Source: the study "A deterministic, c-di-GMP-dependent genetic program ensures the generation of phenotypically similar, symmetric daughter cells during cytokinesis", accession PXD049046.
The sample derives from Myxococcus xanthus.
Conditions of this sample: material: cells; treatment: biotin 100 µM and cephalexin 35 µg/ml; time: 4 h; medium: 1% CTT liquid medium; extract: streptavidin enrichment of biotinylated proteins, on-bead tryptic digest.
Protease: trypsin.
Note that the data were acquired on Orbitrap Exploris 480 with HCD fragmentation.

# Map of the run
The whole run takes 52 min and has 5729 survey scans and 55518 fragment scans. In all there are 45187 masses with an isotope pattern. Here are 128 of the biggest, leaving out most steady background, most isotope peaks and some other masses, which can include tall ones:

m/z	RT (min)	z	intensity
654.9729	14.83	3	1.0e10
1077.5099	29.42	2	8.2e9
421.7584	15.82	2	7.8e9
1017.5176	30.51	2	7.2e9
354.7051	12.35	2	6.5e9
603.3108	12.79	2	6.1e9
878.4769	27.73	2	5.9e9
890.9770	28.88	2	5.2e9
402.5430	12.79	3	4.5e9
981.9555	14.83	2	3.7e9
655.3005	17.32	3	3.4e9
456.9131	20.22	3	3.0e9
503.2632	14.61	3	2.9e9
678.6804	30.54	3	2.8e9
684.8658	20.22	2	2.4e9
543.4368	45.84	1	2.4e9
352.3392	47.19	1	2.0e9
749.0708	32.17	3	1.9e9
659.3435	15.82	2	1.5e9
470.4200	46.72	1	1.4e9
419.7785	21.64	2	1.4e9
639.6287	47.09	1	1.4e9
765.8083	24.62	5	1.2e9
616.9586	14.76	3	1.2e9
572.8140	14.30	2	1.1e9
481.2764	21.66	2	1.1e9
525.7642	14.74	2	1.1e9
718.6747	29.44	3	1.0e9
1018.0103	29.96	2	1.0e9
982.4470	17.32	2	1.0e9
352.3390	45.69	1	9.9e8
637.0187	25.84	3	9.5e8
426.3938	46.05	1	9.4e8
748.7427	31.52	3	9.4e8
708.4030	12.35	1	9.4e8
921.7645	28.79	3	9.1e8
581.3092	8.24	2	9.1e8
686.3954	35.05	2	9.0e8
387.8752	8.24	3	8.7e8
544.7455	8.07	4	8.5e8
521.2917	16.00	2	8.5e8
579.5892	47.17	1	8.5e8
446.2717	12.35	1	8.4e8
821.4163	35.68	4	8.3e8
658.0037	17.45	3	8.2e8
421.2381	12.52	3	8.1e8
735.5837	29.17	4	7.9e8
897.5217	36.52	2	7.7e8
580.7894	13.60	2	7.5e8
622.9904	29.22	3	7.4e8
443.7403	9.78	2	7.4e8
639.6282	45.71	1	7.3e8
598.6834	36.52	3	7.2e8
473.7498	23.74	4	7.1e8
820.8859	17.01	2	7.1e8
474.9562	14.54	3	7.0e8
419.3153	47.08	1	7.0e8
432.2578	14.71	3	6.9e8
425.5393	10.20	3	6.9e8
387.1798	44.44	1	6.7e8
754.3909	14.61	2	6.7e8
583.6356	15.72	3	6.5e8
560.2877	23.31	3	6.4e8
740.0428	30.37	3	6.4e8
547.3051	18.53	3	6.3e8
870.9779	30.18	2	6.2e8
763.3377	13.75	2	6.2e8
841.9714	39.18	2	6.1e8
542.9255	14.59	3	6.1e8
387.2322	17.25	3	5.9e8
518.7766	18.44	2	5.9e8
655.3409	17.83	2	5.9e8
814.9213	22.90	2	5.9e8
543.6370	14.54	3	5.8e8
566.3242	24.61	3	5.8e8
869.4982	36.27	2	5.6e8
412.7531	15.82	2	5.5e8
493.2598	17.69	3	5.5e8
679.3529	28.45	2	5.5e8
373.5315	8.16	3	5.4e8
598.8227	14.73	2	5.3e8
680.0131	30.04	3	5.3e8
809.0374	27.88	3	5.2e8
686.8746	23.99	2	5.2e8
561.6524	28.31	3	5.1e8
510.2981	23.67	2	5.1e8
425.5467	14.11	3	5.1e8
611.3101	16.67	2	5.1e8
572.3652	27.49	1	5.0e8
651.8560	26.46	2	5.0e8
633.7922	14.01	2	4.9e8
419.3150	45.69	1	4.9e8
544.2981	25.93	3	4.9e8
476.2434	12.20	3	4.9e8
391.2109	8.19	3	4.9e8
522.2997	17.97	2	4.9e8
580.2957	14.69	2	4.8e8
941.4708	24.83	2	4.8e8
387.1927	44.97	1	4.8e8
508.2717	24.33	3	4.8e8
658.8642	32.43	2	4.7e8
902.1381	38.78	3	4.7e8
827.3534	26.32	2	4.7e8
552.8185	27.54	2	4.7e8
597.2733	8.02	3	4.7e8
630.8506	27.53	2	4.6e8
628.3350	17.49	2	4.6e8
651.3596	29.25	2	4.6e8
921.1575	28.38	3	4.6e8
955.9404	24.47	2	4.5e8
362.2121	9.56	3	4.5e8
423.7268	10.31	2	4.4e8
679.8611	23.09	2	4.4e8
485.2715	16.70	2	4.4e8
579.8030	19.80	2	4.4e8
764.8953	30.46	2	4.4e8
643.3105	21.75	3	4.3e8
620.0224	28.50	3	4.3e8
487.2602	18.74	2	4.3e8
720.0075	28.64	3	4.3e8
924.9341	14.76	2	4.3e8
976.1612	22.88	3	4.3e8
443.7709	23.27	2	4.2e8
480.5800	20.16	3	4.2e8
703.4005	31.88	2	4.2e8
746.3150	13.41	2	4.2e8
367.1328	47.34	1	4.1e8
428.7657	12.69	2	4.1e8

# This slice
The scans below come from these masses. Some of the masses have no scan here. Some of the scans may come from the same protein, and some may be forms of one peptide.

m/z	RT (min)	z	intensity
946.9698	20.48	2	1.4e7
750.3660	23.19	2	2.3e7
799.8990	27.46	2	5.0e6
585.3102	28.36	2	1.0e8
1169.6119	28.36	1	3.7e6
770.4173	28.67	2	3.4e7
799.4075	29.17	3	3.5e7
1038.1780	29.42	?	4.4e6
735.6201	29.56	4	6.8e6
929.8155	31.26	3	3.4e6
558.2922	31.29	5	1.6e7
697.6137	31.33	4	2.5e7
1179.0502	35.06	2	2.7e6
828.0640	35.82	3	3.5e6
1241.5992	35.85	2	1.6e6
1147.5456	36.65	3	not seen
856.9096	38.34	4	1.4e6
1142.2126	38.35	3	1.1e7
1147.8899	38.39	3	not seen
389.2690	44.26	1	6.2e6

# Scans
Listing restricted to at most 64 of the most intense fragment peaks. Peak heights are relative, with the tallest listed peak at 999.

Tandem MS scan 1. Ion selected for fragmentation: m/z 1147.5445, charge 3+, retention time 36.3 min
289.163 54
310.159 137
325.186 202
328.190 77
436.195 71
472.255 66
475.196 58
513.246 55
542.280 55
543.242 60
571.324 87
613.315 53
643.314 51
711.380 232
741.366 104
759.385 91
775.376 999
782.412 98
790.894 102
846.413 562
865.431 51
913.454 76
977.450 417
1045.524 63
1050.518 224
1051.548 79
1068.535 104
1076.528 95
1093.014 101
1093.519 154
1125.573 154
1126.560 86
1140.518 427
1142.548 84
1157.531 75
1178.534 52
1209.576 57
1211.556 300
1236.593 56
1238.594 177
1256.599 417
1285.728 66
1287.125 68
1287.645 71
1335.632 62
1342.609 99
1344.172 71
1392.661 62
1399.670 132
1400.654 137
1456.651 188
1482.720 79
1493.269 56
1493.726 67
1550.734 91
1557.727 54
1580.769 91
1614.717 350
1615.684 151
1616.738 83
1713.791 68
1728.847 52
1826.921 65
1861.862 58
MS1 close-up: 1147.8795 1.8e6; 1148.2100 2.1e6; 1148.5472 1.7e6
Putative peptide: VVEVDATK[Biotin]GMPQVFVGTGGMAYMAPELM[Oxidation]NR
Confidence: fairly confident, 85%
Alternative assignments: anything else (doubtful, 15%)
From: Serine-threonine protein kinase (MXAN_1088, Q1DDC5)
Fragment assignments: y2 = 289.16; int(PQV) = 325.19; b3 = 328.19; y3 = 436.20; int(PQVF) = 472.26; int(TK[Biotin]G) = 513.25; b5 = 542.28; int(K[Biotin]GM) = 543.24; int(PQVFV) = 571.32; b6 = 613.32; y6-64 = 711.38; b12^2+ = 741.37; y6 = 775.38; y7-64 = 782.41; b13^2+ = 790.89; y7 = 846.41; y8-64 = 913.45; y8 = 977.45; b8-18 = 1050.52; b8 = 1068.54; y20^2+ = 1093.01; y20^2+ isotope = 1093.52; b9 = 1125.57; y9 = 1140.52; b21-17^2+ = 1142.55; y22-17^2+ = 1178.53; y10 = 1211.56; b10-18 = 1238.59; b10 = 1256.60; b11-18 = 1335.63; y11 = 1342.61; y13 = 1456.65; b13 = 1580.77; y15 = 1614.72; y16 = 1713.79; b15 = 1826.92

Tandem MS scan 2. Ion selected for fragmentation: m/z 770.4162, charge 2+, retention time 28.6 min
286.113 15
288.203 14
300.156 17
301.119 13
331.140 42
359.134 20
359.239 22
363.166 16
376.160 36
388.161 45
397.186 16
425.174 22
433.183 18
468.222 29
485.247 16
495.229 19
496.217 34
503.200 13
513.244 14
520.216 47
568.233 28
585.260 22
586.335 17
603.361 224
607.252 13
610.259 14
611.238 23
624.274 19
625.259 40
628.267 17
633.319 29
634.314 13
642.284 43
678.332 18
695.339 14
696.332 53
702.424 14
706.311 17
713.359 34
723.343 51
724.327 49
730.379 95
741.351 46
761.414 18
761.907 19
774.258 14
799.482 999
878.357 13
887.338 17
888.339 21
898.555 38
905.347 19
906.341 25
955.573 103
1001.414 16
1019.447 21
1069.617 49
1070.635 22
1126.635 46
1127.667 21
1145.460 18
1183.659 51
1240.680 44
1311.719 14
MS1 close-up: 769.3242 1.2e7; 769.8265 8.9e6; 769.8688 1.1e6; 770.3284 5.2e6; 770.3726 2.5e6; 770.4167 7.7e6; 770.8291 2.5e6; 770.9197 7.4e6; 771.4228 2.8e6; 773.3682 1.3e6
Putative peptide: LDAGGGNGVPVPFALR
Confidence: confident, 99%
From: Serine-threonine protein kinase (MXAN_1088, Q1DDC5)
Fragment assignments: int(GGGN) = 286.11; y2 = 288.20; b3 = 300.16; y3 = 359.24; b7-17 = 568.23; b7 = 585.26; y5-17 = 586.34; y5 = 603.36; b8-18 = 624.27; b8-17 = 625.26; b8 = 642.28; y6 = 702.42; a9 = 713.36; b9-18 = 723.34; b9-17 = 724.33; b9 = 741.35; parent-18^2+ = 761.41; parent-17^2+ = 761.91; y7 = 799.48; y8 = 898.56; y9 = 955.57; y10 = 1069.62; y11 = 1126.64; y12 = 1183.66; y13 = 1240.68; y14 = 1311.72

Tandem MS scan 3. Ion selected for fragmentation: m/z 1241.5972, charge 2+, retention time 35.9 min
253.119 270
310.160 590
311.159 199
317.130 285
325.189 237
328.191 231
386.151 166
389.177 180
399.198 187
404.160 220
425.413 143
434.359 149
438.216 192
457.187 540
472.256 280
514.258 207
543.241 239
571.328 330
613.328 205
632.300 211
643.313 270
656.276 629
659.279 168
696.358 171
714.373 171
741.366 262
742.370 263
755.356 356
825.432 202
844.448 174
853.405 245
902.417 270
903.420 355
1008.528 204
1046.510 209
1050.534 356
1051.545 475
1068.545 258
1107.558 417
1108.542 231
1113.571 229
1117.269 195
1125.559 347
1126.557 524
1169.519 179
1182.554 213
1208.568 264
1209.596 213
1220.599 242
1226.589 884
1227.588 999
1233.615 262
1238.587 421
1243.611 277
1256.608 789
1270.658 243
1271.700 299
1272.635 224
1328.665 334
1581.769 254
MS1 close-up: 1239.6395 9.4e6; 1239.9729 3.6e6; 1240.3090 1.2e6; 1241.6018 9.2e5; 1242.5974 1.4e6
Putative peptide: VVEVDATK[Biotin]GMPQVFVGTGGMAY
Confidence: tentative, 40%
Alternative assignments: anything else (tentative, 60%)
From: Serine-threonine protein kinase (MXAN_1088, Q1DDC5), if the peptide is right
Fragment assignments: y2 = 253.12; int(GGMA) = 317.13; int(PQV) = 325.19; b3 = 328.19; int(PQVF) = 472.26; int(PQVFV) = 571.33; b6 = 613.33; y7 = 656.28; b7-18 = 696.36; b7 = 714.37; b12^2+ = 741.37; y8 = 755.36; y9 = 902.42; b8-18 = 1050.53; b8 = 1068.55; b9-18 = 1107.56; b9-17 = 1108.54; b9 = 1125.56; y12-18 = 1208.57; y12 = 1226.59; y12 isotope = 1227.59; b10-18 = 1238.59; b10 = 1256.61

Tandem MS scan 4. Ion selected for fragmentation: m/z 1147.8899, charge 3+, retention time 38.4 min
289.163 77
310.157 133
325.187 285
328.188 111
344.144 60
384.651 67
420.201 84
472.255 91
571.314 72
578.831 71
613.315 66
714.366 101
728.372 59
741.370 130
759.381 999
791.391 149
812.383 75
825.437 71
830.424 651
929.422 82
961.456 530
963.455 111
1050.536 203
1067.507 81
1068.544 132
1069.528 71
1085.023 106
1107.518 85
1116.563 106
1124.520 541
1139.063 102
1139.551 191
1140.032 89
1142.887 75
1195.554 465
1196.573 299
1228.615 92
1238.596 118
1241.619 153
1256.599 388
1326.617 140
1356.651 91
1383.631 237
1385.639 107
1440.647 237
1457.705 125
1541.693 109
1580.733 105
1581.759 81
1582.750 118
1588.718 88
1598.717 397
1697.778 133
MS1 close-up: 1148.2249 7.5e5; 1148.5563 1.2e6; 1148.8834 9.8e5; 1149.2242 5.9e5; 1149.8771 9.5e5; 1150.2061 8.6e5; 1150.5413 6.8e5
Putative peptide: VVEVDATK[Biotin]GM[Oxidation]PQVFVGTGGMAYMAPELMNR at M+1
Confidence: leaning, 75%
Alternative assignments: VVEVDATK[Biotin]GMP[Oxidation]QVFVGTGGMAYMAPELMNR at M+1 (doubtful, 10%)
Too few site-determining ions to place the modification firmly.
From: Serine-threonine protein kinase (MXAN_1088, Q1DDC5)
Fragment assignments under the best match: y2 = 289.16; int(PQV) = 325.19; b3 = 328.19; int(EVD) = 344.14; y3 = 420.20; int(PQVF) = 472.26; b6 = 613.32; b7 = 714.37; y6-18 = 741.37; y6 = 759.38; y7 = 830.42; y8 = 961.46; y18-18^2+ = 963.46; b8-18 = 1050.54; b8 = 1068.54; y20^2+ = 1085.02; y9-17 = 1107.52; y9 = 1124.52; y10 = 1195.55; y11 = 1326.62; y12 = 1383.63; y13 = 1440.65; y14 = 1541.69; y15-18 = 1580.73; y15 = 1598.72; y16 = 1697.78

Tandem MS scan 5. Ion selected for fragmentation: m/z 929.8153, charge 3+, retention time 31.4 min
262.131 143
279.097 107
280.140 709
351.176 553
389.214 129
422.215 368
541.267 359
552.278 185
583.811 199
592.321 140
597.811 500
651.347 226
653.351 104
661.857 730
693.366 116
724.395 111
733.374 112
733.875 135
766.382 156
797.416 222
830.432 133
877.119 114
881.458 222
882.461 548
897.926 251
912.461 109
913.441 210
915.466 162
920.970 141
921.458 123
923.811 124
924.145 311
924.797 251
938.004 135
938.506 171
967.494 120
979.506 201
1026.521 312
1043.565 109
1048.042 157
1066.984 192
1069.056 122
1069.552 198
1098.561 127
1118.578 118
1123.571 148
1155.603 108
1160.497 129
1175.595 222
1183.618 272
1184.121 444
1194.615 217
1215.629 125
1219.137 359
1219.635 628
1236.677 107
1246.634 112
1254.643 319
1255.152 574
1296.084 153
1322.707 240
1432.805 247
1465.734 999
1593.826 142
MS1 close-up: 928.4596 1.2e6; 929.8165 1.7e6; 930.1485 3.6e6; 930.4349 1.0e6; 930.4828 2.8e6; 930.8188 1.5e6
Putative peptide: AAHAAGLTHHNIKPENVLFDVYGNAK
Confidence: confident, 99%
From: Serine-threonine protein kinase (MXAN_1088, Q1DDC5)
Fragment assignments: b3-18 = 262.13; b3 = 280.14; b4 = 351.18; y4 = 389.21; b5 = 422.22; b11^2+ = 541.27; y5 = 552.28; b7 = 592.32; b12^2+ = 597.81; y6 = 651.35; b13-17^2+ = 653.35; b13^2+ = 661.86; b8 = 693.37; y13^2+ = 733.37; y13^2+ isotope = 733.88; y7 = 766.38; y14^2+ = 797.42; b9 = 830.43; b17^2+ = 881.46; y24^3+ = 882.46; y8 = 913.44; parent-18^3+ = 923.81; parent-17^3+ = 924.15; b18^2+ = 938.00; b18^2+ isotope = 938.51; b10 = 967.49; y17^2+ = 979.51; y9 = 1026.52; y18^2+ = 1048.04; b20^2+ = 1069.06; b20^2+ isotope = 1069.55; y19^2+ = 1098.56; b21^2+ = 1118.58; y21^2+ = 1183.62; y21^2+ isotope = 1184.12; b12 = 1194.62; y22^2+ = 1219.14; b23-18^2+ = 1219.64; y23^2+ = 1254.64; y23^2+ isotope = 1255.15; b13 = 1322.71; y13 = 1465.73; y14 = 1593.83

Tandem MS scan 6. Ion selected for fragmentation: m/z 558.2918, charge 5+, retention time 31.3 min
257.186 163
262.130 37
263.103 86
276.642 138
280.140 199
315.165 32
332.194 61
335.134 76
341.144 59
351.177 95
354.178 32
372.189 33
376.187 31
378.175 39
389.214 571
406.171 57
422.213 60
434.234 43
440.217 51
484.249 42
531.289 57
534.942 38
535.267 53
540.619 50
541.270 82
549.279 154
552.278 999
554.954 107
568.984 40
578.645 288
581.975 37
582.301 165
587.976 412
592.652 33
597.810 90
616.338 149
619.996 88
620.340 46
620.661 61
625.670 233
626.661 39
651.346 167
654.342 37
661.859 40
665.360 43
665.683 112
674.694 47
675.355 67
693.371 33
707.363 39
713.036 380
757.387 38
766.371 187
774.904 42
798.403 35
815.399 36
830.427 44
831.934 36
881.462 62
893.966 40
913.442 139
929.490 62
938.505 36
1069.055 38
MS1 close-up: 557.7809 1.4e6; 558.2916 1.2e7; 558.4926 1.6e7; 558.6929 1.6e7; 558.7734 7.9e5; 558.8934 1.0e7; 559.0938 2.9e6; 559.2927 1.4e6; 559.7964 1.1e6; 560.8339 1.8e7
Same neutral mass as scan 5, in a different charge state and at about the same time. The peaks in common include that scan's b13^2+, b17^2+, b20^2+, y4, y5, y6, y7 and y8.
Putative peptide: AAHAAGLTHHNIKPENVLFDVYGNAK
Confidence: confident, 99%
From: Serine-threonine protein kinase (MXAN_1088, Q1DDC5)
Fragment assignments: b3-18 = 262.13; int(FD) = 263.10; y5^2+ = 276.64; b3 = 280.14; y3-17 = 315.17; y3 = 332.19; int(YGN) = 335.13; int(PEN) = 341.14; b4 = 351.18; y4-17 = 372.19; int(LFD) = 376.19; y4 = 389.21; int(YGNA) = 406.17; b5 = 422.21; int(PENV) = 440.22; b10^2+ = 484.25; b11^2+ = 541.27; y5 = 552.28; b16^3+ = 554.95; b17^3+ = 587.98; b12^2+ = 597.81; b18^3+ = 625.67; y6 = 651.35; b13^2+ = 661.86; b19^3+ = 674.69; b8-18 = 675.36; b8 = 693.37; b20^3+ = 713.04; y7 = 766.37; b15^2+ = 774.90; b9 = 830.43; b16^2+ = 831.93; b17^2+ = 881.46; y8 = 913.44; b18-17^2+ = 929.49; b20^2+ = 1069.06

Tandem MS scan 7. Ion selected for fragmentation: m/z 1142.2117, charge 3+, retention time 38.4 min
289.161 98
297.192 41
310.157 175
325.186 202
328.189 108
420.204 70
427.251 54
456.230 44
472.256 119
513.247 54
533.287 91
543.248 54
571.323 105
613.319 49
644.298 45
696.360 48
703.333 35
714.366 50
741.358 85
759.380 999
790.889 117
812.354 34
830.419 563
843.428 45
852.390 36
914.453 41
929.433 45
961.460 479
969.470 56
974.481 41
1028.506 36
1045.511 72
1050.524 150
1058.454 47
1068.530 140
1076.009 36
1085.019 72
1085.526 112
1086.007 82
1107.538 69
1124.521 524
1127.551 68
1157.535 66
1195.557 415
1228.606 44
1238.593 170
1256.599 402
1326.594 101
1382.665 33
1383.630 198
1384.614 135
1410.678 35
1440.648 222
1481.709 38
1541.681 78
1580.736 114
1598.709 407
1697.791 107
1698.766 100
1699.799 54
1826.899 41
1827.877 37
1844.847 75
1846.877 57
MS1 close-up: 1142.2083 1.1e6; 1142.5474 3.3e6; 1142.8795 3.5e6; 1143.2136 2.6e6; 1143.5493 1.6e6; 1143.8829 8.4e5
Relative to scan 1, the neutral mass is about 16.00 Da lighter. Recurring here: that scan's b3, b6, b8, b10, b12^2+, b13^2+, b15 and y2. Moved by the same mass: scan 1's y3 to 420.20, y6 to 759.38, y7 to 830.42, y8 to 961.46, y9 to 1124.52.
Putative peptide: VVEVDATK[Biotin]GMPQVFVGTGGMAYMAPELMNR
Confidence: fairly confident, 90%
From: Serine-threonine protein kinase (MXAN_1088, Q1DDC5)
Fragment assignments: y2 = 289.16; int(PQV) = 325.19; b3 = 328.19; y3 = 420.20; b4 = 427.25; int(TK[Biotin]) = 456.23; int(PQVF) = 472.26; int(TK[Biotin]G) = 513.25; y4 = 533.29; int(PQVFV) = 571.32; b6 = 613.32; b7-18 = 696.36; b7 = 714.37; b12^2+ = 741.36; y6 = 759.38; b13^2+ = 790.89; y7 = 830.42; y8 = 961.46; b8-18 = 1050.52; b8 = 1068.53; y20-18^2+ = 1076.01; y20^2+ = 1085.02; y20^2+ isotope = 1085.53; b9-18 = 1107.54; y9 = 1124.52; y10 = 1195.56; a10 = 1228.61; b10-18 = 1238.59; b10 = 1256.60; y11 = 1326.59; y12 = 1383.63; y13 = 1440.65; b12 = 1481.71; y14 = 1541.68; y15 = 1598.71; y16 = 1697.79; b15 = 1826.90; y17 = 1844.85

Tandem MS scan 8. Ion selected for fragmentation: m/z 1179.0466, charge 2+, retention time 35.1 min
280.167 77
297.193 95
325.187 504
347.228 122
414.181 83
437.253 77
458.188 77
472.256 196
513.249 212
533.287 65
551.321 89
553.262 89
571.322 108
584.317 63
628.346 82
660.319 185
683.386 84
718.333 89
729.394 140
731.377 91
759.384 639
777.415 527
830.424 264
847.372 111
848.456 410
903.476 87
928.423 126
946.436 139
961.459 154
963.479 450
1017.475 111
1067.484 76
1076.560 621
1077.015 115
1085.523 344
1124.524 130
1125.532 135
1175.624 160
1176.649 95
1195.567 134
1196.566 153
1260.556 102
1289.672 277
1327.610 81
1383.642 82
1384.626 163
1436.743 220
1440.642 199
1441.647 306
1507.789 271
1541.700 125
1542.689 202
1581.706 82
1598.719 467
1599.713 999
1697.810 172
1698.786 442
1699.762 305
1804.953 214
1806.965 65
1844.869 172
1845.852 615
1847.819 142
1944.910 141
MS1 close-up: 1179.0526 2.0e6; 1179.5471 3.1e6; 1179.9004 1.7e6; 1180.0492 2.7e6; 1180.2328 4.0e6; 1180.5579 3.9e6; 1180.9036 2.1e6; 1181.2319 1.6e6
Compared with scan 7, this peptide measures about 1067.53 Da lighter. Recurring here: that scan's y8, y9, y10, y12, y13, y14, y16 and y17. Shifted by that mass: scan 7's b12 to 414.18 (b4 here).
Putative peptide: GMPQVFVGTGGMAYMAPELMNR
Confidence: confident, 99%
From: Serine-threonine protein kinase (MXAN_1088, Q1DDC5)
Fragment assignments: int(PQV) = 325.19; b4 = 414.18; int(PQVF) = 472.26; b5 = 513.25; y4 = 533.29; int(PQVFV) = 571.32; int(PQVFVG) = 628.35; b6 = 660.32; b7 = 759.38; y7 = 830.42; y8 = 961.46; y9 = 1124.52; y9 isotope = 1125.53; y10 = 1195.57; y10 isotope = 1196.57; y12 = 1383.64; y13 = 1440.64; y13 isotope = 1441.65; y14 = 1541.70; b16-17 = 1581.71; b16 = 1598.72; y16 = 1697.81; y17 = 1844.87
Likely also present: EASSTIEEVANEGGEETPTVAFNVLDAPEGFTVK (3+, m/z 1179.90): y3 = 347.23; y5 = 551.32; y7 = 777.42; b8 = 847.37; y8 = 848.46; b9 = 946.44; y9 = 963.48; b10 = 1017.48; y10 = 1076.56; b12 = 1260.56; y12 = 1289.67; y13 = 1436.74; y14 = 1507.79; y17 = 1804.95

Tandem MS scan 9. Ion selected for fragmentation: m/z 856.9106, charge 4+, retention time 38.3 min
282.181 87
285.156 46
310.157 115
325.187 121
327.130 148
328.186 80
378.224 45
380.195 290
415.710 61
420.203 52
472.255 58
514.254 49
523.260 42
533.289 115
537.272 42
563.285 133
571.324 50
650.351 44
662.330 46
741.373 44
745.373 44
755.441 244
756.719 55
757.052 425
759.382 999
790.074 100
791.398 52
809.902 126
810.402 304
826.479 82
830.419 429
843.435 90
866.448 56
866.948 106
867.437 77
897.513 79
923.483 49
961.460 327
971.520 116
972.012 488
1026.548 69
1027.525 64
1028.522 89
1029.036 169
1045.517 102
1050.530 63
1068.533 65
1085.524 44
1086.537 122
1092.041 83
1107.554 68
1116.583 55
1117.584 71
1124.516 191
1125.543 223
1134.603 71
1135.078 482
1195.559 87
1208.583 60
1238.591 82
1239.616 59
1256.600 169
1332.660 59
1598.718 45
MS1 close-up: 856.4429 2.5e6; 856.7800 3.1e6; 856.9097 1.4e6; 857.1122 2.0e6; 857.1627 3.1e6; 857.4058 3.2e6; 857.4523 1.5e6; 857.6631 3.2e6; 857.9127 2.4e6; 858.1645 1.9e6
Putative peptide: VVEVDATK[Biotin]GMPQVFVGTGGMAYMAPELMNR
Confidence: doubtful, 35%
Alternative assignments: anything else (leaning, 65%)
From: Serine-threonine protein kinase (MXAN_1088, Q1DDC5), if the peptide is right
Fragment assignments: int(PQV) = 325.19; b3 = 328.19; y6^2+ = 380.20; y7^2+ = 415.71; y3 = 420.20; int(PQVF) = 472.26; y4 = 533.29; b9^2+ = 563.29; int(PQVFV) = 571.32; y5 = 662.33; y6 = 759.38; y7 = 830.42; y8 = 961.46; b8-18 = 1050.53; b8 = 1068.53; b9-18 = 1107.55; y9 = 1124.52; y10 = 1195.56; b10-18 = 1238.59; b10 = 1256.60; y15 = 1598.72

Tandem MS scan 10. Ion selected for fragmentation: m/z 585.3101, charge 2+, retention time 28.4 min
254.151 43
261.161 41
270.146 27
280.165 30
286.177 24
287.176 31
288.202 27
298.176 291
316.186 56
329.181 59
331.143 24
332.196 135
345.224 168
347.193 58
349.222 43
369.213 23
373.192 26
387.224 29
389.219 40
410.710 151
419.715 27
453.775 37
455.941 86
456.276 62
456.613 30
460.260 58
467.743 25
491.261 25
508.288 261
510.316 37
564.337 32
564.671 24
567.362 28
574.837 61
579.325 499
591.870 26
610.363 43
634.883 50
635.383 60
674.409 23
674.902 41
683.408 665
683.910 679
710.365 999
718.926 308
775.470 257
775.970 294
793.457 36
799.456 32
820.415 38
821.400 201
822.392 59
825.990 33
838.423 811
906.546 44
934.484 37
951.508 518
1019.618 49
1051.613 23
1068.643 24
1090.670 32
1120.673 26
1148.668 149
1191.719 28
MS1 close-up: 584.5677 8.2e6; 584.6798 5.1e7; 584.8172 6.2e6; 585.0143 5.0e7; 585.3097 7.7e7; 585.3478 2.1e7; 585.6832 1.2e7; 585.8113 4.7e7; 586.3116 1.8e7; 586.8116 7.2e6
Putative peptide: AFLQMAYGLR
Confidence: confident, 99%
From: Serine-threonine protein kinase (MXAN_1088, Q1DDC5)
Fragment assignments: int(FL) = 261.16; y2 = 288.20; int(QMA) = 331.14; b3 = 332.20; y3 = 345.22; int(LQM) = 373.19; int(FLQ) = 389.22; y7^2+ = 419.72; y8-17^2+ = 467.74; y4-17 = 491.26; y4 = 508.29; y5 = 579.33; y6 = 710.37; y7-17 = 821.40; y7 = 838.42; y8-17 = 934.48; y8 = 951.51

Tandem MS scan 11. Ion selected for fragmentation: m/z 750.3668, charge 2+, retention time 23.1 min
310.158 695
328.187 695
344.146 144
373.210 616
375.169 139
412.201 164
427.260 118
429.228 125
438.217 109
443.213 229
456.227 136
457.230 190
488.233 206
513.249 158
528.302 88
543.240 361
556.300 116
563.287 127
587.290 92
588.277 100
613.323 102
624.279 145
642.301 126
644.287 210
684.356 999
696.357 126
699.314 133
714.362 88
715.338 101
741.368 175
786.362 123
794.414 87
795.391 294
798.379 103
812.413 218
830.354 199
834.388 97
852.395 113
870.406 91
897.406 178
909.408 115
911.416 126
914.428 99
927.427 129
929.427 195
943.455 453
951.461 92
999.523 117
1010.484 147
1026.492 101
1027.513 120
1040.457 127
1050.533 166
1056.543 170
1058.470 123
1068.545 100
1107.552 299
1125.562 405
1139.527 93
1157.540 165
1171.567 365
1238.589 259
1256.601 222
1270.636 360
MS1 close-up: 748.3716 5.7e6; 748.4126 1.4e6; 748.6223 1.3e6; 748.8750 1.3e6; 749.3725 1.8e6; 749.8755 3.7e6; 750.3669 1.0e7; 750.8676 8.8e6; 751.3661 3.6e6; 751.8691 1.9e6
Relative to scan 7, the neutral mass is about 1924.89 Da lighter. Shared peaks include scan 7's b3, b4, b6, b7, b8 and b10.
Putative peptide: VVEVDATK[Biotin]GMPQ
Confidence: fairly confident, 90%
From: Serine-threonine protein kinase (MXAN_1088, Q1DDC5)
Fragment assignments: b3 = 328.19; int(EVD) = 344.15; y3 = 375.17; b4 = 427.26; int(VEVD) = 443.21; int(TK[Biotin]G) = 513.25; int(K[Biotin]GM) = 543.24; b9^2+ = 563.29; b6 = 613.32; y10-18^2+ = 642.30; int(TK[Biotin]GM) = 644.29; b7-18 = 696.36; b7 = 714.36; parent-18^2+ = 741.37; y5 = 786.36; b8-18 = 1050.53; b8 = 1068.55; b9-18 = 1107.55; b9 = 1125.56; b10-18 = 1238.59; b10 = 1256.60

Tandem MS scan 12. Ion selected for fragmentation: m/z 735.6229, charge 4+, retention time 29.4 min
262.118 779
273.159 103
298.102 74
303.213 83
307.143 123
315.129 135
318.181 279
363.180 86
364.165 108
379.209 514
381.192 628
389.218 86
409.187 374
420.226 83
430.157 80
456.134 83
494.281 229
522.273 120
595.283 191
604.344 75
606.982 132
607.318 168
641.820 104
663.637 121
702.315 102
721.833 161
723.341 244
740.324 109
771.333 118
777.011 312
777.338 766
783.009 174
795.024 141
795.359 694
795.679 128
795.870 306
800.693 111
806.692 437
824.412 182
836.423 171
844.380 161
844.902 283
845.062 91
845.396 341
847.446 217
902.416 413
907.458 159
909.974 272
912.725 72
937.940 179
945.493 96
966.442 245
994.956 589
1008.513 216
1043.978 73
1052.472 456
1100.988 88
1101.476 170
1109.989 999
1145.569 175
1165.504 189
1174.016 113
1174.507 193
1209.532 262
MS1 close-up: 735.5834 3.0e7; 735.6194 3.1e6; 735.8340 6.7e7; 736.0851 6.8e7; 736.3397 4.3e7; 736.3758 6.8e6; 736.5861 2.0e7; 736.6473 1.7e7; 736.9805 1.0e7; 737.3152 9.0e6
Putative peptide: SPLPSEVNPEAPSGLDQLFDKATQDKR
Confidence: tentative, 60%
Alternative assignments: anything else (tentative, 40%)
From: Serine-threonine protein kinase (MXAN_1088, Q1DDC5), if the peptide is right
Fragment assignments: y2 = 303.21; y16^3+ = 606.98; y16^3+ isotope = 607.32; b8 = 824.41; y16^2+ = 909.97; y17^2+ = 945.49
Likely also present: GFGFIAQDDGGADVFC[Carbamidomethyl]HHTAIQTDGFR (4+, m/z 735.58): b3 = 262.12; y3 = 379.21; b4 = 409.19; b5 = 522.27; y5 = 595.28; y6 = 723.34; y7 = 836.42; y8 = 907.46; y9 = 1008.51; y10 = 1145.57

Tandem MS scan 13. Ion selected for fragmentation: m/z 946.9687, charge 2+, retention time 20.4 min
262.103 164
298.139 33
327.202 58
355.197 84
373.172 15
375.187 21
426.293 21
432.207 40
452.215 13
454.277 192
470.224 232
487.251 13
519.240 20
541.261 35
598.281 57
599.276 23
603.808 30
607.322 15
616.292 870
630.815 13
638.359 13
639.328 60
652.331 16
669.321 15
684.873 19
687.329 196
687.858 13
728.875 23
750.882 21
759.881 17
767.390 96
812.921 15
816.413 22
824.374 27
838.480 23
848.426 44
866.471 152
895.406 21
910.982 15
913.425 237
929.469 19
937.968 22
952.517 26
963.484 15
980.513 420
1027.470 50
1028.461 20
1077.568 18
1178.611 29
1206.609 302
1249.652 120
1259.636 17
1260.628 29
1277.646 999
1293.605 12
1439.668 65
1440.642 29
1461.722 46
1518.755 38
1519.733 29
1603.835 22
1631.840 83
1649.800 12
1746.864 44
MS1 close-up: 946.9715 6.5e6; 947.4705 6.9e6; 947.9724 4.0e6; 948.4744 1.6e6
Putative peptide: RSPLPSEVNPEAPSGLDQ
Confidence: confident, 99%
From: Serine-threonine protein kinase (MXAN_1088, Q1DDC5)
Fragment assignments: y2 = 262.10; int(PEA) = 298.14; int(PSGL) = 355.20; int(SGLD) = 373.17; y3 = 375.19; y4 = 432.21; b4 = 454.28; int(PSGLD) = 470.22; y5 = 519.24; y6-18 = 598.28; b11^2+ = 603.81; y6 = 616.29; b12-17^2+ = 630.82; b6 = 638.36; b12^2+ = 639.33; y7-18 = 669.32; y7 = 687.33; b13^2+ = 687.86; b15-18^2+ = 750.88; b15^2+ = 759.88; a8 = 838.48; b8 = 866.47; y9-18 = 895.41; y9 = 913.43; parent-18^2+ = 937.97; a9 = 952.52; b9-17 = 963.48; b9 = 980.51; y10 = 1027.47; b10 = 1077.57; a11 = 1178.61; b11 = 1206.61; a12 = 1249.65; b12-18 = 1259.64; b12-17 = 1260.63; b12 = 1277.65; y14 = 1439.67; b14 = 1461.72; b15 = 1518.76; a16 = 1603.84; b16 = 1631.84; y16 = 1649.80; b17 = 1746.86

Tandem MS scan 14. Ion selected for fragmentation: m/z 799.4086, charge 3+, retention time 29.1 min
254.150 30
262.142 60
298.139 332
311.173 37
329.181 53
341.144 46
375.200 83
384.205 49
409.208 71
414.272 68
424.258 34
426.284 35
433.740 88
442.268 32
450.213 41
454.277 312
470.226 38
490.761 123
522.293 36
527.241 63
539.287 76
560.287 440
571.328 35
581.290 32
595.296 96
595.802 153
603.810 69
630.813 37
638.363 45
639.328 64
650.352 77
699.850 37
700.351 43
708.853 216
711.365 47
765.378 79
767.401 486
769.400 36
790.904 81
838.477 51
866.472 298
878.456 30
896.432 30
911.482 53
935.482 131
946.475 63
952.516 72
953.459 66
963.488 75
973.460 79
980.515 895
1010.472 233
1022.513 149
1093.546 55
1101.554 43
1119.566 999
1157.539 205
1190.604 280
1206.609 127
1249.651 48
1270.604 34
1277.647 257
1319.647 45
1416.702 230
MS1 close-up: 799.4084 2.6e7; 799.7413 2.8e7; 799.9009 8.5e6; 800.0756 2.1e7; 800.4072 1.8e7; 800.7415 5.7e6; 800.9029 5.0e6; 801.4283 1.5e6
Against scan 13, this peptide measures about 503.28 Da heavier. Recurring here: that scan's b4, b6, b8, b9, b11, b11^2+, b12 and b12^2+. Shifted by that mass: scan 13's y2 to 765.38 (y6 here), y3 to 878.46 (y7 here), y4 to 935.48 (y8 here), y5 to 1022.51 (y9 here), y6 to 1119.57 (y10 here).
Putative peptide: RSPLPSEVNPEAPSGLDQLFDK
Confidence: confident, 99%
From: Serine-threonine protein kinase (MXAN_1088, Q1DDC5)
Fragment assignments: y2 = 262.14; int(PEA) = 298.14; b6-17^2+ = 311.17; int(NPE) = 341.14; b7-18^2+ = 375.20; b7^2+ = 384.21; y3 = 409.21; a4 = 426.28; b8^2+ = 433.74; b4 = 454.28; int(PSGLD) = 470.23; b9^2+ = 490.76; y4 = 522.29; b10^2+ = 539.29; y10^2+ = 560.29; b11-17^2+ = 595.30; y11^2+ = 595.80; b11^2+ = 603.81; b12-17^2+ = 630.81; b6 = 638.36; b12^2+ = 639.33; y5 = 650.35; y13-18^2+ = 699.85; y13-18^2+ isotope = 700.35; y13^2+ = 708.85; y6 = 765.38; b7 = 767.40; a8 = 838.48; b8 = 866.47; y7 = 878.46; y8 = 935.48; a9 = 952.52; b9-17 = 963.49; b9 = 980.52; y9 = 1022.51; y10-18 = 1101.55; y10 = 1119.57; y11 = 1190.60; b11 = 1206.61; a12 = 1249.65; b12 = 1277.65; y12 = 1319.65; y13 = 1416.70
Likely also present: LGTGLFGGEGFIM[Oxidation]QR (2+, m/z 799.91): b4 = 329.18; b5 = 442.27; y3 = 450.21; y7 = 896.43; y9 = 1010.47; y10 = 1157.54

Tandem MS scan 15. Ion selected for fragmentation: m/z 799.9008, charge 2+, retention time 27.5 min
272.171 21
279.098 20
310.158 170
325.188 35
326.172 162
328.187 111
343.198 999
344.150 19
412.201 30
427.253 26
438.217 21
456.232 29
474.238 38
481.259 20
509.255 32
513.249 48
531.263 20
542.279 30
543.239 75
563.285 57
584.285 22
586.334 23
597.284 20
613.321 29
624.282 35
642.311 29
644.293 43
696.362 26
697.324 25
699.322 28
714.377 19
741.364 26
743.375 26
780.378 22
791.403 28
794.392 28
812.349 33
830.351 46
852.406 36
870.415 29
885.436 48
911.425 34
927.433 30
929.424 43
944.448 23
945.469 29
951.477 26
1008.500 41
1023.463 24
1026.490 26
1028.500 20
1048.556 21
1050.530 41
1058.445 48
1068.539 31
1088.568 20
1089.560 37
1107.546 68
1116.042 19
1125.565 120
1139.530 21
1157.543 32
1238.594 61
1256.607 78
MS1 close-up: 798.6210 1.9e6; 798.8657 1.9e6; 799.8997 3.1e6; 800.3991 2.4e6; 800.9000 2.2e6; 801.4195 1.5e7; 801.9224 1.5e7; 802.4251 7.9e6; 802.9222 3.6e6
Against scan 11, this peptide measures about 99.07 Da heavier. Shared peaks include scan 11's b3, b4, b6, b7, b8, b9, b9^2+ and b10. Moved by the same mass: that scan's y3 to 474.24 (y4 here), y5 to 885.44 (y6 here).
Putative peptide: VVEVDATK[Biotin]GMPQV
Confidence: fairly confident, 90%
From: Serine-threonine protein kinase (MXAN_1088, Q1DDC5)
Fragment assignments: y3-18 = 325.19; y3-17 = 326.17; b3 = 328.19; y3 = 343.20; int(K[Biotin]G) = 412.20; b4 = 427.25; y4-18 = 456.23; y4 = 474.24; int(TK[Biotin]G) = 513.25; y5 = 531.26; b5 = 542.28; int(K[Biotin]GM) = 543.24; b9^2+ = 563.29; int(ATK[Biotin]G) = 584.29; b6 = 613.32; int(TK[Biotin]GM) = 644.29; b7-18 = 696.36; b7 = 714.38; b12^2+ = 741.36; y6 = 885.44; b8-18 = 1050.53; b8 = 1068.54; b9-18 = 1107.55; b9 = 1125.57; b10-18 = 1238.59; b10 = 1256.61

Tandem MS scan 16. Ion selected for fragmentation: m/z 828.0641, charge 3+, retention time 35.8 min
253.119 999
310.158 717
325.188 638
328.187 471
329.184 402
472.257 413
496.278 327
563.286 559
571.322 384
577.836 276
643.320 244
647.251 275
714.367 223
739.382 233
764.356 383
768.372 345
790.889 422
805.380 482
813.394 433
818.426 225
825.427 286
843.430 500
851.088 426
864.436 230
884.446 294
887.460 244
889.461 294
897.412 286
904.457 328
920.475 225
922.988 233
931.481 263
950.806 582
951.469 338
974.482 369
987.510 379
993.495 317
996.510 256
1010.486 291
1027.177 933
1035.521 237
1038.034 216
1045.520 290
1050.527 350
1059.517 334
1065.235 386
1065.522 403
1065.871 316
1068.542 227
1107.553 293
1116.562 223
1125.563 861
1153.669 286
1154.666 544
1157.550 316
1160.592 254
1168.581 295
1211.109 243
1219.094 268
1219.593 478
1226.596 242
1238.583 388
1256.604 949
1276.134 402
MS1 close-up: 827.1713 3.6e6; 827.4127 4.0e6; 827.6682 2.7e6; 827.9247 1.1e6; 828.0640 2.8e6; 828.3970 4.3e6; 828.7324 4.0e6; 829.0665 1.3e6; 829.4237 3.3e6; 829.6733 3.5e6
Putative peptide: VVEVDATK[Biotin]GMPQVFVGTGGMAY
Confidence: tentative, 40%
Alternative assignments: anything else (tentative, 60%)
From: Serine-threonine protein kinase (MXAN_1088, Q1DDC5), if the peptide is right
Fragment assignments: y2 = 253.12; int(PQV) = 325.19; b3 = 328.19; int(PQVF) = 472.26; b9^2+ = 563.29; int(PQVFV) = 571.32; b7 = 714.37; b13^2+ = 790.89; b14^2+ = 864.44; b8-18 = 1050.53; b8 = 1068.54; b9-18 = 1107.55; b9 = 1125.56; y12 = 1226.60; b10-18 = 1238.58; b10 = 1256.60

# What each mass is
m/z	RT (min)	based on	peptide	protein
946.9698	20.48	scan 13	RSPLPSEVNPEAPSGLDQ	Serine-threonine protein kinase (Q1DDC5)
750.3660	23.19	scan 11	VVEVDATK[Biotin]GMPQ	Serine-threonine protein kinase (Q1DDC5)
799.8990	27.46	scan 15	VVEVDATK[Biotin]GMPQV	Serine-threonine protein kinase (Q1DDC5)
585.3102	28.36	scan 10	AFLQMAYGLR	Serine-threonine protein kinase (Q1DDC5)
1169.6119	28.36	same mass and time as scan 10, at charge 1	AFLQMAYGLR	Serine-threonine protein kinase (Q1DDC5)
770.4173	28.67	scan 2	LDAGGGNGVPVPFALR	Serine-threonine protein kinase (Q1DDC5)
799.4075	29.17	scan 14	RSPLPSEVNPEAPSGLDQLFDK	Serine-threonine protein kinase (Q1DDC5)
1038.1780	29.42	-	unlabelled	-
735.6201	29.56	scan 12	SPLPSEVNPEAPSGLDQLFDKATQDKR (uncertain)	Serine-threonine protein kinase (Q1DDC5), if the peptide is right
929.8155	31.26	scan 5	AAHAAGLTHHNIKPENVLFDVYGNAK	Serine-threonine protein kinase (Q1DDC5)
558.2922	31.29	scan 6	AAHAAGLTHHNIKPENVLFDVYGNAK	Serine-threonine protein kinase (Q1DDC5)
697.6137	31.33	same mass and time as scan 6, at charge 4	AAHAAGLTHHNIKPENVLFDVYGNAK	Serine-threonine protein kinase (Q1DDC5)
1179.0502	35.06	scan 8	GMPQVFVGTGGMAYMAPELMNR	Serine-threonine protein kinase (Q1DDC5)
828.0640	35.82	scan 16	VVEVDATK[Biotin]GMPQVFVGTGGMAY (only a guess)	Serine-threonine protein kinase (Q1DDC5), if the peptide is right
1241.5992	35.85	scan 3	VVEVDATK[Biotin]GMPQVFVGTGGMAY (only a guess)	Serine-threonine protein kinase (Q1DDC5), if the peptide is right
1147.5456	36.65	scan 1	VVEVDATK[Biotin]GMPQVFVGTGGMAYMAPELM[Oxidation]NR	Serine-threonine protein kinase (Q1DDC5)
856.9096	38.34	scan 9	VVEVDATK[Biotin]GMPQVFVGTGGMAYMAPELMNR (only a guess)	Serine-threonine protein kinase (Q1DDC5), if the peptide is right
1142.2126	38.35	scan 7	VVEVDATK[Biotin]GMPQVFVGTGGMAYMAPELMNR	Serine-threonine protein kinase (Q1DDC5)
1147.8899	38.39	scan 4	VVEVDATK[Biotin]GM[Oxidation]PQVFVGTGGMAYMAPELMNR at M+1 (site uncertain)	Serine-threonine protein kinase (Q1DDC5)
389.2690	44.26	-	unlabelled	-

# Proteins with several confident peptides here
- Scans 1, 2, 4, 5, 6, 7, 8, 10, 11, 13, 14 and 15: 9 peptides of Serine-threonine protein kinase (MXAN_1088, Q1DDC5). These scans cover residues 332-383, 392-421 and 451-472 of its 516 residues. Scans 3, 9, 12 and 16 may belong here too.